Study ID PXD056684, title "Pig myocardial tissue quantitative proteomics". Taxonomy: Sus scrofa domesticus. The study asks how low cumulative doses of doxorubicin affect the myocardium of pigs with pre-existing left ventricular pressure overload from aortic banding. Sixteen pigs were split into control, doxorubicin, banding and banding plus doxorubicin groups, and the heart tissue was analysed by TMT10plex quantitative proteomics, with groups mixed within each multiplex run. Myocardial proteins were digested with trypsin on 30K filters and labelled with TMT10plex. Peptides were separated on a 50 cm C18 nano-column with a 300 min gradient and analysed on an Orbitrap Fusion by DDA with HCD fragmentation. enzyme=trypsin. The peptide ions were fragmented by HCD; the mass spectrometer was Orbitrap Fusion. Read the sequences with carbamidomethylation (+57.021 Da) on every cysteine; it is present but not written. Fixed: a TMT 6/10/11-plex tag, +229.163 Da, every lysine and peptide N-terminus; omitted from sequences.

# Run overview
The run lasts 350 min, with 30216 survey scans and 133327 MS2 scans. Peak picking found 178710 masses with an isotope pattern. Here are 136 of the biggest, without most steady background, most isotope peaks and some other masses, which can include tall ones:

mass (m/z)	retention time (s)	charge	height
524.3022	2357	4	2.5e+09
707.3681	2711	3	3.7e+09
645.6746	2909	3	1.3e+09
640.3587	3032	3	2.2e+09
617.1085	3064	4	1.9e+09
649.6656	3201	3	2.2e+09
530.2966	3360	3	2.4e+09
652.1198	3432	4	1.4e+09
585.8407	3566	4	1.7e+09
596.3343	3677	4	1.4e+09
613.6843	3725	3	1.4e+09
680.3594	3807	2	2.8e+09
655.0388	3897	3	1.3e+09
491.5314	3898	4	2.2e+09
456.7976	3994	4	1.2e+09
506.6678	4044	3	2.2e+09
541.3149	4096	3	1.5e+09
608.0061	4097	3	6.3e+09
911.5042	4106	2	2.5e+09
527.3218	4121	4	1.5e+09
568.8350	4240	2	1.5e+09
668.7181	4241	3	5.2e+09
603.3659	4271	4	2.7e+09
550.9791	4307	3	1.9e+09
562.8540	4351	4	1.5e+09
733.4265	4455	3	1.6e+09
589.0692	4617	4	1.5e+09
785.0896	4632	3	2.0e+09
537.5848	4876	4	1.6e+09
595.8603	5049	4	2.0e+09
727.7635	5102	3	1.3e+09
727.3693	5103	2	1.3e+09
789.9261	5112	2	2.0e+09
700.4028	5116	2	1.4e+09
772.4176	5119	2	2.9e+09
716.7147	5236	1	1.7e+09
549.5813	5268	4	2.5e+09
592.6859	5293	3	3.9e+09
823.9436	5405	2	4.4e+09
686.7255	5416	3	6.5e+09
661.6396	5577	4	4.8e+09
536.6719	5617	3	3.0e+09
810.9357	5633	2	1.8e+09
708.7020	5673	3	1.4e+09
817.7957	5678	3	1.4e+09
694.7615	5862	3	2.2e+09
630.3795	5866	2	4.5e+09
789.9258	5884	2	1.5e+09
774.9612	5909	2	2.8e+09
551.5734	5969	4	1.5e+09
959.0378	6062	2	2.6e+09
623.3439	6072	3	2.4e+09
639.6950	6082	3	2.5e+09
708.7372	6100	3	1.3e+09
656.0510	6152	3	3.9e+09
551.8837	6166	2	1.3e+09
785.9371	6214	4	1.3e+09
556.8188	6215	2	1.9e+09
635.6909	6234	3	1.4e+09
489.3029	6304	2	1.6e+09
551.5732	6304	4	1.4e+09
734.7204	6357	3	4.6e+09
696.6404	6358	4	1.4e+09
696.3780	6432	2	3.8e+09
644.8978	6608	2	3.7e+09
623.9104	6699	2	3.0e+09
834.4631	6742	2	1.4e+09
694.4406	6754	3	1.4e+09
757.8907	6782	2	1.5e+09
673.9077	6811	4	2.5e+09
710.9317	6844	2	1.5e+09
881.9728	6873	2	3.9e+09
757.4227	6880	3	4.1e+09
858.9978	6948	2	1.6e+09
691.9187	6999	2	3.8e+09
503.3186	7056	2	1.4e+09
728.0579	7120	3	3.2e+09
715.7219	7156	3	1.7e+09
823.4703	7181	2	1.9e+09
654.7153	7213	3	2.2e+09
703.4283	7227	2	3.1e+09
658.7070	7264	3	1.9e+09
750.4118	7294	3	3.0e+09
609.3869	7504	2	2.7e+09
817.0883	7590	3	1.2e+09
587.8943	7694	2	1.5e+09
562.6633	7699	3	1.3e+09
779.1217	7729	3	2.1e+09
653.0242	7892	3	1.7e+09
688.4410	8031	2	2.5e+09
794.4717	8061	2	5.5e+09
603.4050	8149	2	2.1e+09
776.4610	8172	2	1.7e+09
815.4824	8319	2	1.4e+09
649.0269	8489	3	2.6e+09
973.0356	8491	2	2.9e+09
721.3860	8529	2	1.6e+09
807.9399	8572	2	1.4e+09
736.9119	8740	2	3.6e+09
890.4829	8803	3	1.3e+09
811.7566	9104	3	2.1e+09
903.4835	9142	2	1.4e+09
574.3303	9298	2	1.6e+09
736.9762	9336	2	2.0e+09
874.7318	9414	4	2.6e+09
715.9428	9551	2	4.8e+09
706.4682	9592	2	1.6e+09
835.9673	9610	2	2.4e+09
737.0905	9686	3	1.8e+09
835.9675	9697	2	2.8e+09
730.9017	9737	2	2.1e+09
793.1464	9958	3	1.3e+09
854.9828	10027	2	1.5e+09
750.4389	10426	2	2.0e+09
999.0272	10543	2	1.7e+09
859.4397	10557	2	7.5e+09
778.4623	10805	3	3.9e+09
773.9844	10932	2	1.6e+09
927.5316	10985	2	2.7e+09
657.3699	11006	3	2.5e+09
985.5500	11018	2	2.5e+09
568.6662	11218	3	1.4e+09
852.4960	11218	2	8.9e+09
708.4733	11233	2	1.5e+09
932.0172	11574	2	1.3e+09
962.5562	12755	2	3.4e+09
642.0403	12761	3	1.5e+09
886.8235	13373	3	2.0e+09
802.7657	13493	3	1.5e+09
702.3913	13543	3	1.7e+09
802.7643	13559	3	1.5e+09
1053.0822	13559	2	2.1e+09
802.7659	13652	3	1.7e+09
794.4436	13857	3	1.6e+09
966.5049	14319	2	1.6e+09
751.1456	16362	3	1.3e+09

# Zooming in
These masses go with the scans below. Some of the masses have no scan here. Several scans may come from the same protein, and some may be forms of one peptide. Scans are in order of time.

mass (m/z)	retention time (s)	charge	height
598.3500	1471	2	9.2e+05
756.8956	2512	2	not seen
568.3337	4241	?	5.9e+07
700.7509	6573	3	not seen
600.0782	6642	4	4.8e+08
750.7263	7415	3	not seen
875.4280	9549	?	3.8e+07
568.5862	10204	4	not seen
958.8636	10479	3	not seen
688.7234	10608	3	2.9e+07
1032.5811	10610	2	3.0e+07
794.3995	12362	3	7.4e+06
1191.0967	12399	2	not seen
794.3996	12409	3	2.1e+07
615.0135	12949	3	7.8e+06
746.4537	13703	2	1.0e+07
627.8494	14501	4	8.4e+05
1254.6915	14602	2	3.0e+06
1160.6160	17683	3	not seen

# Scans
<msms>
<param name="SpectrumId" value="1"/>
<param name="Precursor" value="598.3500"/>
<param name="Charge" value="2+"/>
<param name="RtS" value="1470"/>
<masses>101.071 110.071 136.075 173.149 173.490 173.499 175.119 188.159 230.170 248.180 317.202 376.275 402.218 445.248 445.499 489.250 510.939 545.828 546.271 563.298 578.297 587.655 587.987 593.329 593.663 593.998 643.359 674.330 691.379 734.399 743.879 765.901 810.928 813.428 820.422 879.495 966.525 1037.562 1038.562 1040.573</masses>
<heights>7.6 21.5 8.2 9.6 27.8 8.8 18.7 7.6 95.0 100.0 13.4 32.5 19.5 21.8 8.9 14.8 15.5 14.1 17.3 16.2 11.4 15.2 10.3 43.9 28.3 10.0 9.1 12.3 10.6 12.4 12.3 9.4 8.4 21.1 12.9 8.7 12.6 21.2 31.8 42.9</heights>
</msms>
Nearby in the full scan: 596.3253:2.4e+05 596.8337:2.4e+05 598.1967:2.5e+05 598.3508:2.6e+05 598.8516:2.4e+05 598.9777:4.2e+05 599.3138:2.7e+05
ID: SSSLSEK
Certainty: 0.85
From: ALMS1 centrosome and basal body associated protein (ALMS1, A0A4X1W1T2)
Peak assignments: y(1)+ = 376.28, y(6)+ = 879.50, b(1)+ = 317.20, b(5)+ = 691.38, b(6)+ = 820.42, whole tag = 230.17

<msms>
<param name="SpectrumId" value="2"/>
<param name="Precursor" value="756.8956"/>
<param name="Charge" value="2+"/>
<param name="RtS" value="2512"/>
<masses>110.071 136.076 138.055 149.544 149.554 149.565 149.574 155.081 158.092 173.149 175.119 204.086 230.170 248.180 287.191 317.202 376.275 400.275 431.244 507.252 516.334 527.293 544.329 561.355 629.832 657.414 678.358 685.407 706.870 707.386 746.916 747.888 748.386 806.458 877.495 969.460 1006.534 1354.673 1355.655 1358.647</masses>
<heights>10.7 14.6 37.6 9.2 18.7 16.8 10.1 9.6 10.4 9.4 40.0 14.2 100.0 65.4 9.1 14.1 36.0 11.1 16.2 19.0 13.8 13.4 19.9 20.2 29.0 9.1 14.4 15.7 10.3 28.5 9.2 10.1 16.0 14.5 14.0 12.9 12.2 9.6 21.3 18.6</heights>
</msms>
ID: SNLYVAESTSGR
Certainty: 0.99
From: Large ribosomal subunit protein uL22m (W5IDB8)
Peak assignments: y(1)+ = 175.12, y(5)+ = 507.25, y(9)+ = 969.46, b(1)+ = 317.20, b(2)+ = 431.24, b(3)+ = 544.33, b(4)+ = 707.39, b(5)+ = 806.46, b(6)+ = 877.50, b(7)+ = 1006.53, y(1)-NH3+ = 158.09, a(3)+ = 516.33, p-H2O++ = 747.89, p-NH3++ = 748.39, Y immonium = 136.08, whole tag = 230.17

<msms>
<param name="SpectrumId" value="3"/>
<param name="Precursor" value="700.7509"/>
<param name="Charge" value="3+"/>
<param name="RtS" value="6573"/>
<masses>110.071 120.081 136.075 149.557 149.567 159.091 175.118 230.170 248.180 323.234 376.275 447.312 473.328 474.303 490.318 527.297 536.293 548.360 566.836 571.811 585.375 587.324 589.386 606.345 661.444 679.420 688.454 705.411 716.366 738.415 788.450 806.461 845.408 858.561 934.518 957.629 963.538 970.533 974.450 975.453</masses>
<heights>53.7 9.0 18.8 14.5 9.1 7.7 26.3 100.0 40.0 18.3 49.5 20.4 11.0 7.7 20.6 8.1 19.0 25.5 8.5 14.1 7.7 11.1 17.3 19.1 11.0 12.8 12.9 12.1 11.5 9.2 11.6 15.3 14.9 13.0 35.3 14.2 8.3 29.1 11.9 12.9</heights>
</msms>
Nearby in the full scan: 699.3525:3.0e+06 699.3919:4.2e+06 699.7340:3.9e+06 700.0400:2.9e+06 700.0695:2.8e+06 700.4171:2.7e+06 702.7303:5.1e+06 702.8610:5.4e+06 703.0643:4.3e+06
ID: IMTTAPRQGGLGVVGGK
Certainty: 0.90
From: Coiled-coil domain containing 184 (CCDC184, A0A4X1TCC6)
Peak assignments: y(1)+ = 376.28, y(3)+ = 490.32, y(4)+ = 589.39, y(5)+ = 688.45, y(7)+ = 858.56, whole tag = 230.17
Apparently also in the isolation window: LEDEEEM[+15.9949]NAELTAK [z=3] - y(2)+ = 447.31, y(3)+ = 548.36, b(3)+ = 587.32, y(4)+ = 661.44, b(4)+ = 716.37, b(5)+ = 845.41, b(6)+ = 974.45

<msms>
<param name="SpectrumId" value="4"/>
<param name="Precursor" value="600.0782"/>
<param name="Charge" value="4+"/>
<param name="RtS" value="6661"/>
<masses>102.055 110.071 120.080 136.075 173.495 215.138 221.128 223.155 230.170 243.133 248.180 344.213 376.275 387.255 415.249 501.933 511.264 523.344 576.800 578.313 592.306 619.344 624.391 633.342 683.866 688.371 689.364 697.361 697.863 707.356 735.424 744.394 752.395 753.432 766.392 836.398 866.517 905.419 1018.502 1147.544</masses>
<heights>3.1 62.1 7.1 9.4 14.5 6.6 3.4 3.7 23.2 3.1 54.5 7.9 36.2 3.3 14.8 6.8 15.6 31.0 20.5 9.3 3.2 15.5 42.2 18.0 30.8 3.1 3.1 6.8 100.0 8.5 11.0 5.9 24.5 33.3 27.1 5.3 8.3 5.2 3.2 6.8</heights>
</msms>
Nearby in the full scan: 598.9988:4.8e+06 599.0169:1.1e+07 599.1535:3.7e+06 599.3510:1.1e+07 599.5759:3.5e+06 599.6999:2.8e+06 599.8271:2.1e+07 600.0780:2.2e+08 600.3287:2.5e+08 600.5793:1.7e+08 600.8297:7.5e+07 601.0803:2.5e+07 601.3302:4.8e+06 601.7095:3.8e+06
ID: no peptide assigned

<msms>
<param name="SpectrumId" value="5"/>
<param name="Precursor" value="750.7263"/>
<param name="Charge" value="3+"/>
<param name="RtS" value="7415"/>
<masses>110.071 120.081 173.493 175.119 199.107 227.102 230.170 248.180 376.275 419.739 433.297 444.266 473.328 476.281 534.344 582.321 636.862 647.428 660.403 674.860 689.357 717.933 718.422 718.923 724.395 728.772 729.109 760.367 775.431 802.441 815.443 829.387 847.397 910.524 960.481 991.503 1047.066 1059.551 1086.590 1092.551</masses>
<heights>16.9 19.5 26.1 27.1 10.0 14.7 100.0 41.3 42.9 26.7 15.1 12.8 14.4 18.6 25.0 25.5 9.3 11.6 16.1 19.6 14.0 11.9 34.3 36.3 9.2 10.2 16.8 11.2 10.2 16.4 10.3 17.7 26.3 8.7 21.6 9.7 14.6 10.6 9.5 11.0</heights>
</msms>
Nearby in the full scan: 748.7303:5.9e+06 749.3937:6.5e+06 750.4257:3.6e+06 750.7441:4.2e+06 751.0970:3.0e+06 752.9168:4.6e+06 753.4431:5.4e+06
ID: QAESDSLVVTSEDGITTIR
Certainty: 0.99
From: Enoyl-CoA delta isomerase 2 (A0A4X1SLN2)
Peak assignments: y(1)+ = 175.12, y(6)+ = 660.40, y(7)+ = 775.43, y(9)+ = 991.50, y(10)+ = 1092.55, b(5)+ = 760.37, b(6)+ = 847.40, b(7)+ = 960.48, b(8)+ = 1059.55, b(6)-H2O+ = 829.39, whole tag = 230.17

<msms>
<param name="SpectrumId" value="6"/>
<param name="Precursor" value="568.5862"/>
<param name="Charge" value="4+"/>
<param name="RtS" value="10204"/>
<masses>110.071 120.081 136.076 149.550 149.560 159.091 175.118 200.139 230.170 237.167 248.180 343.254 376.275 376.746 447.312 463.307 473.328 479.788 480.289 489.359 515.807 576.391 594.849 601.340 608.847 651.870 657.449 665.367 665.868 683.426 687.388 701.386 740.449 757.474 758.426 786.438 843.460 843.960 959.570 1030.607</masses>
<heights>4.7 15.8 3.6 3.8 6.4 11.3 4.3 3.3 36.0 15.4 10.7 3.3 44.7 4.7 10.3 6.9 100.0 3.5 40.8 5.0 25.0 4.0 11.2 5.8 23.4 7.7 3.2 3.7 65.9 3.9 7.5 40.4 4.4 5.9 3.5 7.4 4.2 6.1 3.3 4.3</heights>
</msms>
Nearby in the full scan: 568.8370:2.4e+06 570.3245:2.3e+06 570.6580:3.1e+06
ID: AKWDAWNALGNLPK
Certainty: 0.99
From: Enoyl-CoA delta isomerase 2 (A0A4X1SLN2)
Peak assignments: y(1)+ = 376.28, y(2)+ = 473.33, y(2)++ = 237.17, y(5)+ = 757.47, b(4)+ = 959.57, b(4)++ = 480.29, b(5)+ = 1030.61, b(5)++ = 515.81, b(6)++ = 608.85, b(7)++ = 665.87, b(8)++ = 701.39, b(10)++ = 786.44, b(11)++ = 843.46, y(4)-NH3+ = 683.43, y(5)-NH3+ = 740.45, W immonium = 159.09, whole tag = 230.17, b(11)++ 13C = 843.96

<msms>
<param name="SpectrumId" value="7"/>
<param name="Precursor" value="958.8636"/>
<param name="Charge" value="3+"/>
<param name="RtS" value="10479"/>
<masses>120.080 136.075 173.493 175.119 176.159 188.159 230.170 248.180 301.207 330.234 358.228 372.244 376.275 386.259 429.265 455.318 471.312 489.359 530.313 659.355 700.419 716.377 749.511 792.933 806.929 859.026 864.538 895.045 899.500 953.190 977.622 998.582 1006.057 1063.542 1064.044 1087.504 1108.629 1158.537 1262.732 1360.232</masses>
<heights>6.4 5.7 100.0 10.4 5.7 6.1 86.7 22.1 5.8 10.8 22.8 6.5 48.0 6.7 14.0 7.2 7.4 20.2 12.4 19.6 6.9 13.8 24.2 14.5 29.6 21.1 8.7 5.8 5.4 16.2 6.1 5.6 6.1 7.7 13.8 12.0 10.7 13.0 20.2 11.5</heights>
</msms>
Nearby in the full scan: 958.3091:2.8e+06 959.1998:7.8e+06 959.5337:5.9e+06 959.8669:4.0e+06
ID: QATEGPCNAPKPGMLDFILK
Certainty: 0.99
From: Enoyl-CoA delta isomerase 2 (A0A4X1SLN2)
Peak assignments: y(1)+ = 376.28, y(2)+ = 489.36, y(4)+ = 749.51, y(5)+ = 864.54, y(6)+ = 977.62, y(9)+ = 1262.73, y(11)++ = 859.03, y(16)++ = 1108.63, b(1)+ = 358.23, b(2)+ = 429.27, b(3)+ = 530.31, b(4)+ = 659.36, b(5)+ = 716.38, b(8)+ = 1087.50, b(9)+ = 1158.54, b(11)++ = 806.93, b(16)++ = 1063.54, a(1)+ = 330.23, p-NH3+++ = 953.19, internal PK = 455.32, F immonium = 120.08, whole tag = 230.17, b(16)++ 13C = 1064.04

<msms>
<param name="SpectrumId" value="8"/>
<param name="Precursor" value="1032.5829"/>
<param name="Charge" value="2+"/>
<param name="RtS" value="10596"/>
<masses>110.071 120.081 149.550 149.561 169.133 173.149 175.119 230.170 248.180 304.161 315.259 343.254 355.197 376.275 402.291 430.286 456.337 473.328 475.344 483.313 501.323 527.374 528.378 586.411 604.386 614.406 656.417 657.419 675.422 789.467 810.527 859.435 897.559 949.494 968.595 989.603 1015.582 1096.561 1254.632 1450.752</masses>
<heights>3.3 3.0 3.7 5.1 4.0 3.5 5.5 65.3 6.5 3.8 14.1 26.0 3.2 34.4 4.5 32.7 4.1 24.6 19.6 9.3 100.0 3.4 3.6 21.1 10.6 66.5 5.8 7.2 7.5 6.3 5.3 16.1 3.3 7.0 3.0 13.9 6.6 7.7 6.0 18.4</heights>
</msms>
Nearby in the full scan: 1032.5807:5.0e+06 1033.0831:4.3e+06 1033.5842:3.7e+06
ID: LSAIPVSAFCNAEVK
Certainty: 0.99
From: Kynurenine--oxoglutarate transaminase 3 (KYAT3, A0A8D1N135)
Peak assignments: y(1)+ = 376.28, y(2)+ = 475.34, y(3)+ = 604.39, y(4)+ = 675.42, y(5)+ = 789.47, y(6)+ = 949.49, y(7)+ = 1096.56, y(9)+ = 1254.63, y(11)+ = 1450.75, b(1)+ = 343.25, b(2)+ = 430.29, b(3)+ = 501.32, b(4)+ = 614.41, b(6)+ = 810.53, b(7)+ = 897.56, b(8)+ = 968.60, b(3)-H2O+ = 483.31, a(1)+ = 315.26, a(2)+ = 402.29, a(3)+ = 473.33, a(4)+ = 586.41, internal PVSA = 355.20, F immonium = 120.08, whole tag = 230.17

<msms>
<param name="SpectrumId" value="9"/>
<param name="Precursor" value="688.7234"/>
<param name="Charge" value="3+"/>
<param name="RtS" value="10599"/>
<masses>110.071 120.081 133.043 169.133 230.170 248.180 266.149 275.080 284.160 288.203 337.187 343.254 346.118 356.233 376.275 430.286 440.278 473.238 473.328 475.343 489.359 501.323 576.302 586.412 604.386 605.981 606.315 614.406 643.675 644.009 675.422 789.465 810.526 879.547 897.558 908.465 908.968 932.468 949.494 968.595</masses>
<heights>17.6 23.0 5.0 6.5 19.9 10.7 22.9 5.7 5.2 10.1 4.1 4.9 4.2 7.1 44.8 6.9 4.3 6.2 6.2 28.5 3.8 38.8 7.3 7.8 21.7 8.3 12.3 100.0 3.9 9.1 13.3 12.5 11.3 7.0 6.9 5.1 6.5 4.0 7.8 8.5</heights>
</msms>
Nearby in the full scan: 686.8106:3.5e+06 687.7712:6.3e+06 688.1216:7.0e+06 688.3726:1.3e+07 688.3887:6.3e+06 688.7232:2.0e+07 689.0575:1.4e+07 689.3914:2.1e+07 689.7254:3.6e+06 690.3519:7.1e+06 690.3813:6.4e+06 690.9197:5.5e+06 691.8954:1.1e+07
The same neutral mass as scan 8, in a different charge state and at about the same time. The peaks in common include that scan's b(7)+, b(8)+, y(1)+, y(2)+, y(3)+, y(4)+, y(5)+ and y(6)+.
ID: LSAIPVSAFCNAEVK
Certainty: 0.99
From: Kynurenine--oxoglutarate transaminase 3 (KYAT3, A0A8D1N135)
Peak assignments: y(1)+ = 376.28, y(2)+ = 475.34, y(3)+ = 604.39, y(4)+ = 675.42, y(5)+ = 789.47, y(6)+ = 949.49, b(1)+ = 343.25, b(2)+ = 430.29, b(3)+ = 501.32, b(4)+ = 614.41, b(6)+ = 810.53, b(7)+ = 897.56, b(8)+ = 968.60, y(6)-NH3+ = 932.47, b(7)-H2O+ = 879.55, a(3)+ = 473.33, a(4)+ = 586.41, internal PVS-H2O = 266.15, internal CN = 275.08, internal PVS = 284.16, internal CNA = 346.12, F immonium = 120.08, C(cam) immonium = 133.04, whole tag = 230.17

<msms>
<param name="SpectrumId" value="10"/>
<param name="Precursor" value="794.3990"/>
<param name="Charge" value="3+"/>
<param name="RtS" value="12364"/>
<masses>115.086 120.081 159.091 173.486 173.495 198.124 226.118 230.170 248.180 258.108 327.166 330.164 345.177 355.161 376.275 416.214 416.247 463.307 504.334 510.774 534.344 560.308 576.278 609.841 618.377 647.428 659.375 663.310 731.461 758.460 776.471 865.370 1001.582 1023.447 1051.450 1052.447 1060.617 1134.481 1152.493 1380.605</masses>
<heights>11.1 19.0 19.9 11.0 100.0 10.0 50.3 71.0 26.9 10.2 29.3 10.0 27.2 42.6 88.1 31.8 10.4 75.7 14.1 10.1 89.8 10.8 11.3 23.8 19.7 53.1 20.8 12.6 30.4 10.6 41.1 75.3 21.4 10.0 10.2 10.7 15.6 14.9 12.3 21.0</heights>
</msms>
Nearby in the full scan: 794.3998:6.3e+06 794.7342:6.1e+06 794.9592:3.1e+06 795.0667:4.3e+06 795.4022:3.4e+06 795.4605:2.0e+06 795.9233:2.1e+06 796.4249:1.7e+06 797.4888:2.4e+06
ID: WCSSDWTLDPQELASK
Certainty: 0.99
From: Kynurenine--oxoglutarate transaminase 3 (KYAT3, A0A8D1N135)
Peak assignments: y(1)+ = 376.28, y(2)+ = 463.31, y(3)+ = 534.34, y(4)+ = 647.43, y(5)+ = 776.47, y(7)+ = 1001.58, b(1)+ = 416.25, b(2)+ = 576.28, b(3)+ = 663.31, b(5)+ = 865.37, b(6)+ = 1051.45, b(7)+ = 1152.49, b(9)+ = 1380.61, y(5)-H2O+ = 758.46, b(7)-H2O+ = 1134.48, a(6)+ = 1023.45, internal PQ-CO = 198.12, internal PQ = 226.12, internal QE = 258.11, internal TLD = 330.16, internal PQE = 355.16, W immonium = 159.09, whole tag = 230.17, b(6)+ 13C = 1052.45

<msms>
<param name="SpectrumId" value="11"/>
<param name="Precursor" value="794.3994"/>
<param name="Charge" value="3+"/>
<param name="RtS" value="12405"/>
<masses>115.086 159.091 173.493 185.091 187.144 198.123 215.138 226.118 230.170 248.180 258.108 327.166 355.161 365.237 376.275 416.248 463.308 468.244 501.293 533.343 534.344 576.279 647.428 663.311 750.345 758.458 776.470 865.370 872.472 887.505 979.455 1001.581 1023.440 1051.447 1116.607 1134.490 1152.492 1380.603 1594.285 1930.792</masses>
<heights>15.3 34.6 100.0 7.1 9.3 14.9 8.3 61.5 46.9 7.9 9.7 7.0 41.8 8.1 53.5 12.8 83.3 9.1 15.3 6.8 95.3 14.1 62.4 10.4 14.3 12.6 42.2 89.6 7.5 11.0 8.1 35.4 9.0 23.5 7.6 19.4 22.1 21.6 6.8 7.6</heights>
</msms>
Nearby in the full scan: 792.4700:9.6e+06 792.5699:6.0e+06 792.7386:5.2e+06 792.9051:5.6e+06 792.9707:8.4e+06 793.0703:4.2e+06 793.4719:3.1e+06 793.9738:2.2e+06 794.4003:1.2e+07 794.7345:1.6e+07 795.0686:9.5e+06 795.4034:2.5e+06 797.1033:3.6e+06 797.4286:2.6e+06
The same precursor as scan 10. Shared peaks include scan 10's b(7)+, b(9)+, y(1)+, y(2)+, y(3)+, y(4)+, y(5)+ and y(7)+.
ID: WCSSDWTLDPQELASK
Certainty: 0.99
From: Kynurenine--oxoglutarate transaminase 3 (KYAT3, A0A8D1N135)
Peak assignments: y(1)+ = 376.28, y(2)+ = 463.31, y(3)+ = 534.34, y(4)+ = 647.43, y(5)+ = 776.47, y(7)+ = 1001.58, y(7)++ = 501.29, y(8)+ = 1116.61, b(1)+ = 416.25, b(2)+ = 576.28, b(3)+ = 663.31, b(4)+ = 750.35, b(5)+ = 865.37, b(6)+ = 1051.45, b(7)+ = 1152.49, b(9)+ = 1380.60, y(5)-H2O+ = 758.46, y(6)-NH3+ = 887.51, b(7)-H2O+ = 1134.49, internal TL-CO = 187.14, internal PQ-CO = 198.12, internal TL = 215.14, internal PQ = 226.12, internal QE = 258.11, internal PQE = 355.16, internal PQEL = 468.24, W immonium = 159.09, whole tag = 230.17

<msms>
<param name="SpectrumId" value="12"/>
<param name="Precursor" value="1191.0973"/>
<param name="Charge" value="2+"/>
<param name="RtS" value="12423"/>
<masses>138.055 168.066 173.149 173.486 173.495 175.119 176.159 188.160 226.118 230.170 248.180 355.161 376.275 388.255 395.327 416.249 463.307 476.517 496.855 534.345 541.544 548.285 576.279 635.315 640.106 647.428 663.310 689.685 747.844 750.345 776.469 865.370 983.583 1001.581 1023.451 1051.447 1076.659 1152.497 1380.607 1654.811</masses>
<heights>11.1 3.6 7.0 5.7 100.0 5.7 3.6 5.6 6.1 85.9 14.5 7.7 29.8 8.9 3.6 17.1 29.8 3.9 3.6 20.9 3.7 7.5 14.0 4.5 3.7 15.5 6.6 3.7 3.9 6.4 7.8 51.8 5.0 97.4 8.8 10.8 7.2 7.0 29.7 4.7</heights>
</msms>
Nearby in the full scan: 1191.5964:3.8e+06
Same neutral mass as scan 11, in a different charge state and at about the same time. Recurring here: scan 11's b(7)+, b(9)+, y(1)+, y(2)+, y(3)+, y(4)+, y(5)+ and y(7)+.
ID: WCSSDWTLDPQELASK
Certainty: 0.99
From: Kynurenine--oxoglutarate transaminase 3 (KYAT3, A0A8D1N135)
Peak assignments: y(1)+ = 376.28, y(2)+ = 463.31, y(3)+ = 534.35, y(4)+ = 647.43, y(5)+ = 776.47, y(7)+ = 1001.58, b(1)+ = 416.25, b(2)+ = 576.28, b(3)+ = 663.31, b(4)+ = 750.35, b(5)+ = 865.37, b(6)+ = 1051.45, b(7)+ = 1152.50, b(9)+ = 1380.61, a(1)+ = 388.26, a(2)+ = 548.29, a(3)+ = 635.32, a(6)+ = 1023.45, internal PQ = 226.12, internal PQE = 355.16, whole tag = 230.17

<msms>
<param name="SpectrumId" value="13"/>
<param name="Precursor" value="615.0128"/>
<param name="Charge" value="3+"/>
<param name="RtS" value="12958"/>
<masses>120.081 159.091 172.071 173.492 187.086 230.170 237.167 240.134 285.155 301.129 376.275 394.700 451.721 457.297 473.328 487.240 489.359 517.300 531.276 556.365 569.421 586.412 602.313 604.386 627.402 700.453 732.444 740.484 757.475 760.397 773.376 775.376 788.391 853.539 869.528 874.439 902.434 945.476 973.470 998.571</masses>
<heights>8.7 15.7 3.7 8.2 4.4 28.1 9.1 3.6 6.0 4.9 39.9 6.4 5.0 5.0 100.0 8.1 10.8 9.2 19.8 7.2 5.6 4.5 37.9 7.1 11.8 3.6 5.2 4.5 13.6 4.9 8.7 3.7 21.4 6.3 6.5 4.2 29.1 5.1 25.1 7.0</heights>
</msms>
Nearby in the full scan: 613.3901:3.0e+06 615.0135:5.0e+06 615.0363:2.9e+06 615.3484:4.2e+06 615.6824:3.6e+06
Relative to scan 6, this peptide measures about 428.30 Da lighter. Recurring here: scan 6's y(1)+, y(2)+, y(2)++ and y(5)+. Moved by the same mass: that scan's b(4)+ to 531.28 (b(2)+ here), b(5)+ to 602.31 (b(3)+ here).
ID: WDAWNALGNLPK
Certainty: 0.99
From: Enoyl-CoA delta isomerase 2 (A0A4X1SLN2)
Peak assignments: y(1)+ = 376.28, y(2)+ = 473.33, y(2)++ = 237.17, y(3)+ = 586.41, y(4)+ = 700.45, y(5)+ = 757.48, b(2)+ = 531.28, b(3)+ = 602.31, b(4)+ = 788.39, b(5)+ = 902.43, b(6)+ = 973.47, y(6)-NH3+ = 853.54, a(4)+ = 760.40, a(5)+ = 874.44, a(6)+ = 945.48, internal GN = 172.07, internal LGN = 285.16, internal WN = 301.13, W immonium = 159.09, whole tag = 230.17
Apparently also in the isolation window: VQVALEELQDLK [z=3] - b(2)+ = 457.30, y(2)+ = 489.36, b(3)+ = 556.37, y(3)+ = 604.39, b(4)+ = 627.40, y(4)+ = 732.44, b(5)+ = 740.48, b(6)+ = 869.53, b(7)+ = 998.57

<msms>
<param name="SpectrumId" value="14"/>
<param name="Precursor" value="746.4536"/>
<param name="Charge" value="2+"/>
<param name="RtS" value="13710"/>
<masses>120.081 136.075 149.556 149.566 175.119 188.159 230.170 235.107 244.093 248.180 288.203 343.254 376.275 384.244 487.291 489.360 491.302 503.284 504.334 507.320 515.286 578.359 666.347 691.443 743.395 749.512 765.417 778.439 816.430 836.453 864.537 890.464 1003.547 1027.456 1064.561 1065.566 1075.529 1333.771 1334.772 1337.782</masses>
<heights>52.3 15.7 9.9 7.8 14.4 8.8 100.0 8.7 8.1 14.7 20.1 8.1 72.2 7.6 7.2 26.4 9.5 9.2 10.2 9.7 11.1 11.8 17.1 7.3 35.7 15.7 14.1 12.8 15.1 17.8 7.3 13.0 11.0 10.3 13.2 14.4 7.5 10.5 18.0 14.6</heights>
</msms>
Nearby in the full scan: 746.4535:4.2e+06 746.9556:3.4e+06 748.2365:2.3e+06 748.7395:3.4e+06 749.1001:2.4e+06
Compared with scan 7, this peptide measures about 1382.68 Da lighter. Shared peaks include that scan's y(1)+, y(2)+, y(4)+ and y(5)+.
ID: PGMLDFILK
Certainty: 0.99
From: Enoyl-CoA delta isomerase 2 (A0A4X1SLN2)
Peak assignments: y(1)+ = 376.28, y(2)+ = 489.36, y(4)+ = 749.51, y(5)+ = 864.54, b(2)+ = 384.24, b(3)+ = 515.29, b(5)+ = 743.40, b(6)+ = 890.46, b(7)+ = 1003.55, a(3)+ = 487.29, F immonium = 120.08, whole tag = 230.17

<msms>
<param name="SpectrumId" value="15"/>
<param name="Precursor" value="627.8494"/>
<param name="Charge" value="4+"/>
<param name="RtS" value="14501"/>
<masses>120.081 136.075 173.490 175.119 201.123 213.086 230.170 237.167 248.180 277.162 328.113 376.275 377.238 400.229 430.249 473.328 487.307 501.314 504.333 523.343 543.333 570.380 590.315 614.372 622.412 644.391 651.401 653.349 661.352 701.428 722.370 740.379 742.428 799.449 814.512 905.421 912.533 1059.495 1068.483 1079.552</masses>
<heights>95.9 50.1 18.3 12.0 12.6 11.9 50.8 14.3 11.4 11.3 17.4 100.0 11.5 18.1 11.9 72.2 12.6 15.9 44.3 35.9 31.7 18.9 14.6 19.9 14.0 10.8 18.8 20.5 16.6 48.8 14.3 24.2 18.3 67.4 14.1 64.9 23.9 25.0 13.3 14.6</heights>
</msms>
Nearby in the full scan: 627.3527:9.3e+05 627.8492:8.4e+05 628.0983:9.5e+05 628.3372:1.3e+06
ID: EALAQGLVTAVFPDDTFQK
Certainty: 0.99
From: Enoyl-CoA delta isomerase 2 (A0A4X1SLN2)
Peak assignments: y(1)+ = 376.28, y(2)+ = 504.33, y(3)+ = 651.40, y(7)+ = 1079.55, b(2)+ = 430.25, b(3)+ = 543.33, b(4)+ = 614.37, b(5)+ = 742.43, b(6)+ = 799.45, b(7)+ = 912.53, y(2)-NH3+ = 487.31, y(11)-H2O++ = 740.38, internal VT = 201.12, internal PD = 213.09, internal PDD = 328.11, F immonium = 120.08, whole tag = 230.17
Apparently also in the isolation window: LSCAEDYLSLVLNR [z=3] - y(1)+ = 175.12, y(4)+ = 501.31, b(3)+ = 590.32, b(4)+ = 661.35, y(6)+ = 701.43, y(7)+ = 814.51, b(6)+ = 905.42, b(7)+ = 1068.48

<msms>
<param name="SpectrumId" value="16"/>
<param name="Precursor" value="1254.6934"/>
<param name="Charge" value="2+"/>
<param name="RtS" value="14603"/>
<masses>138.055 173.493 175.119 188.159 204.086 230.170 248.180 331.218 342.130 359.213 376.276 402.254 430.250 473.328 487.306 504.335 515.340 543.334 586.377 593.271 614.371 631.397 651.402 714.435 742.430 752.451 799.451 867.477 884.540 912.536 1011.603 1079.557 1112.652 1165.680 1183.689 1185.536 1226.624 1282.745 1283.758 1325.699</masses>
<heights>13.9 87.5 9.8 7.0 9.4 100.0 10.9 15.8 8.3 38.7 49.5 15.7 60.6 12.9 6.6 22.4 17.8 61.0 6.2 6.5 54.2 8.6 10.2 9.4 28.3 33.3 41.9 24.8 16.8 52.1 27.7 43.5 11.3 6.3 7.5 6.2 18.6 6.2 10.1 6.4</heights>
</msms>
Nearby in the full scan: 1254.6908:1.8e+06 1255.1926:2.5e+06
The same neutral mass as scan 15, in a different charge state, but 2 min later. Shared peaks include scan 15's b(4)+, b(5)+, b(6)+, b(7)+, y(1)+, y(2)+, y(3)+ and y(7)+.
ID: EALAQGLVTAVFPDDTFQK
Certainty: 0.99
From: Enoyl-CoA delta isomerase 2 (A0A4X1SLN2)
Peak assignments: y(1)+ = 376.28, y(2)+ = 504.34, y(3)+ = 651.40, y(4)+ = 752.45, y(5)+ = 867.48, y(7)+ = 1079.56, y(8)+ = 1226.62, y(9)+ = 1325.70, b(1)+ = 359.21, b(2)+ = 430.25, b(3)+ = 543.33, b(4)+ = 614.37, b(5)+ = 742.43, b(6)+ = 799.45, b(7)+ = 912.54, b(8)+ = 1011.60, b(9)+ = 1112.65, b(10)+ = 1183.69, y(2)-NH3+ = 487.31, b(10)-H2O+ = 1165.68, a(1)+ = 331.22, a(2)+ = 402.25, a(3)+ = 515.34, a(4)+ = 586.38, a(5)+ = 714.44, a(7)+ = 884.54, whole tag = 230.17

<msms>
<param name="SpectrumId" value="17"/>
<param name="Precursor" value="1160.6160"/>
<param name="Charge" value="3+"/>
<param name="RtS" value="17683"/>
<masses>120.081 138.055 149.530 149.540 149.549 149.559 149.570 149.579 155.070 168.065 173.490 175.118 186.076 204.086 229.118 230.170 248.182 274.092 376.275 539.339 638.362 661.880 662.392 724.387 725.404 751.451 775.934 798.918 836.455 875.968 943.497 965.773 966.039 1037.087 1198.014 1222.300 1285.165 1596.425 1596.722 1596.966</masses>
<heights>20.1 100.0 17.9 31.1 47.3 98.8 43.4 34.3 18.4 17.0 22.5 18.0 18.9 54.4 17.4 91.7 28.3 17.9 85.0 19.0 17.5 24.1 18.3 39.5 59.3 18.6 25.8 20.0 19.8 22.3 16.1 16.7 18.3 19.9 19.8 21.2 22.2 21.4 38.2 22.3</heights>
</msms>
ID: no confident match

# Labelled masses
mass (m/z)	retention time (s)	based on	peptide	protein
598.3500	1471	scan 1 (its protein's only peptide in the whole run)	SSSLSEK	ALMS1 (rests on one peptide)
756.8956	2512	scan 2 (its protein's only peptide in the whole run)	SNLYVAESTSGR	Large ribosomal subunit protein uL22m (W5IDB8) (rests on one peptide)
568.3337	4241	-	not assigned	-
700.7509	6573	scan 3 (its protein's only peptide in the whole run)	IMTTAPRQGGLGVVGGK	CCDC184 (rests on one peptide)
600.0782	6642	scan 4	not assigned	-
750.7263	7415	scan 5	QAESDSLVVTSEDGITTIR	Enoyl-CoA delta isomerase 2 (A0A4X1SLN2)
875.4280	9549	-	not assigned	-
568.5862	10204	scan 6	AKWDAWNALGNLPK	Enoyl-CoA delta isomerase 2 (A0A4X1SLN2)
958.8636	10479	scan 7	QATEGPCNAPKPGMLDFILK	Enoyl-CoA delta isomerase 2 (A0A4X1SLN2)
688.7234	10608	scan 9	LSAIPVSAFCNAEVK	KYAT3
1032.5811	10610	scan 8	LSAIPVSAFCNAEVK	KYAT3
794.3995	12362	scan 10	WCSSDWTLDPQELASK	KYAT3
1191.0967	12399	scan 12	WCSSDWTLDPQELASK	KYAT3
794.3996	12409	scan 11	WCSSDWTLDPQELASK	KYAT3
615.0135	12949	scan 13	WDAWNALGNLPK	Enoyl-CoA delta isomerase 2 (A0A4X1SLN2)
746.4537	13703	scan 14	PGMLDFILK	Enoyl-CoA delta isomerase 2 (A0A4X1SLN2)
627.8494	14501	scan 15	EALAQGLVTAVFPDDTFQK	Enoyl-CoA delta isomerase 2 (A0A4X1SLN2)
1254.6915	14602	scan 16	EALAQGLVTAVFPDDTFQK	Enoyl-CoA delta isomerase 2 (A0A4X1SLN2)
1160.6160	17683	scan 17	not assigned	-

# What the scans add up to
- Scans 5, 6, 7, 13, 14, 15 and 16: 6 peptides of Enoyl-CoA delta isomerase 2 (A0A4X1SLN2). These scans cover residues 94-127, 157-175 and 331-349 of its 415 residues.
- Scans 8, 9, 10, 11 and 12: 2 peptides of Kynurenine--oxoglutarate transaminase 3 (KYAT3, A0A8D1N135). These scans cover residues 278-293 and 498-512 of its 545 residues.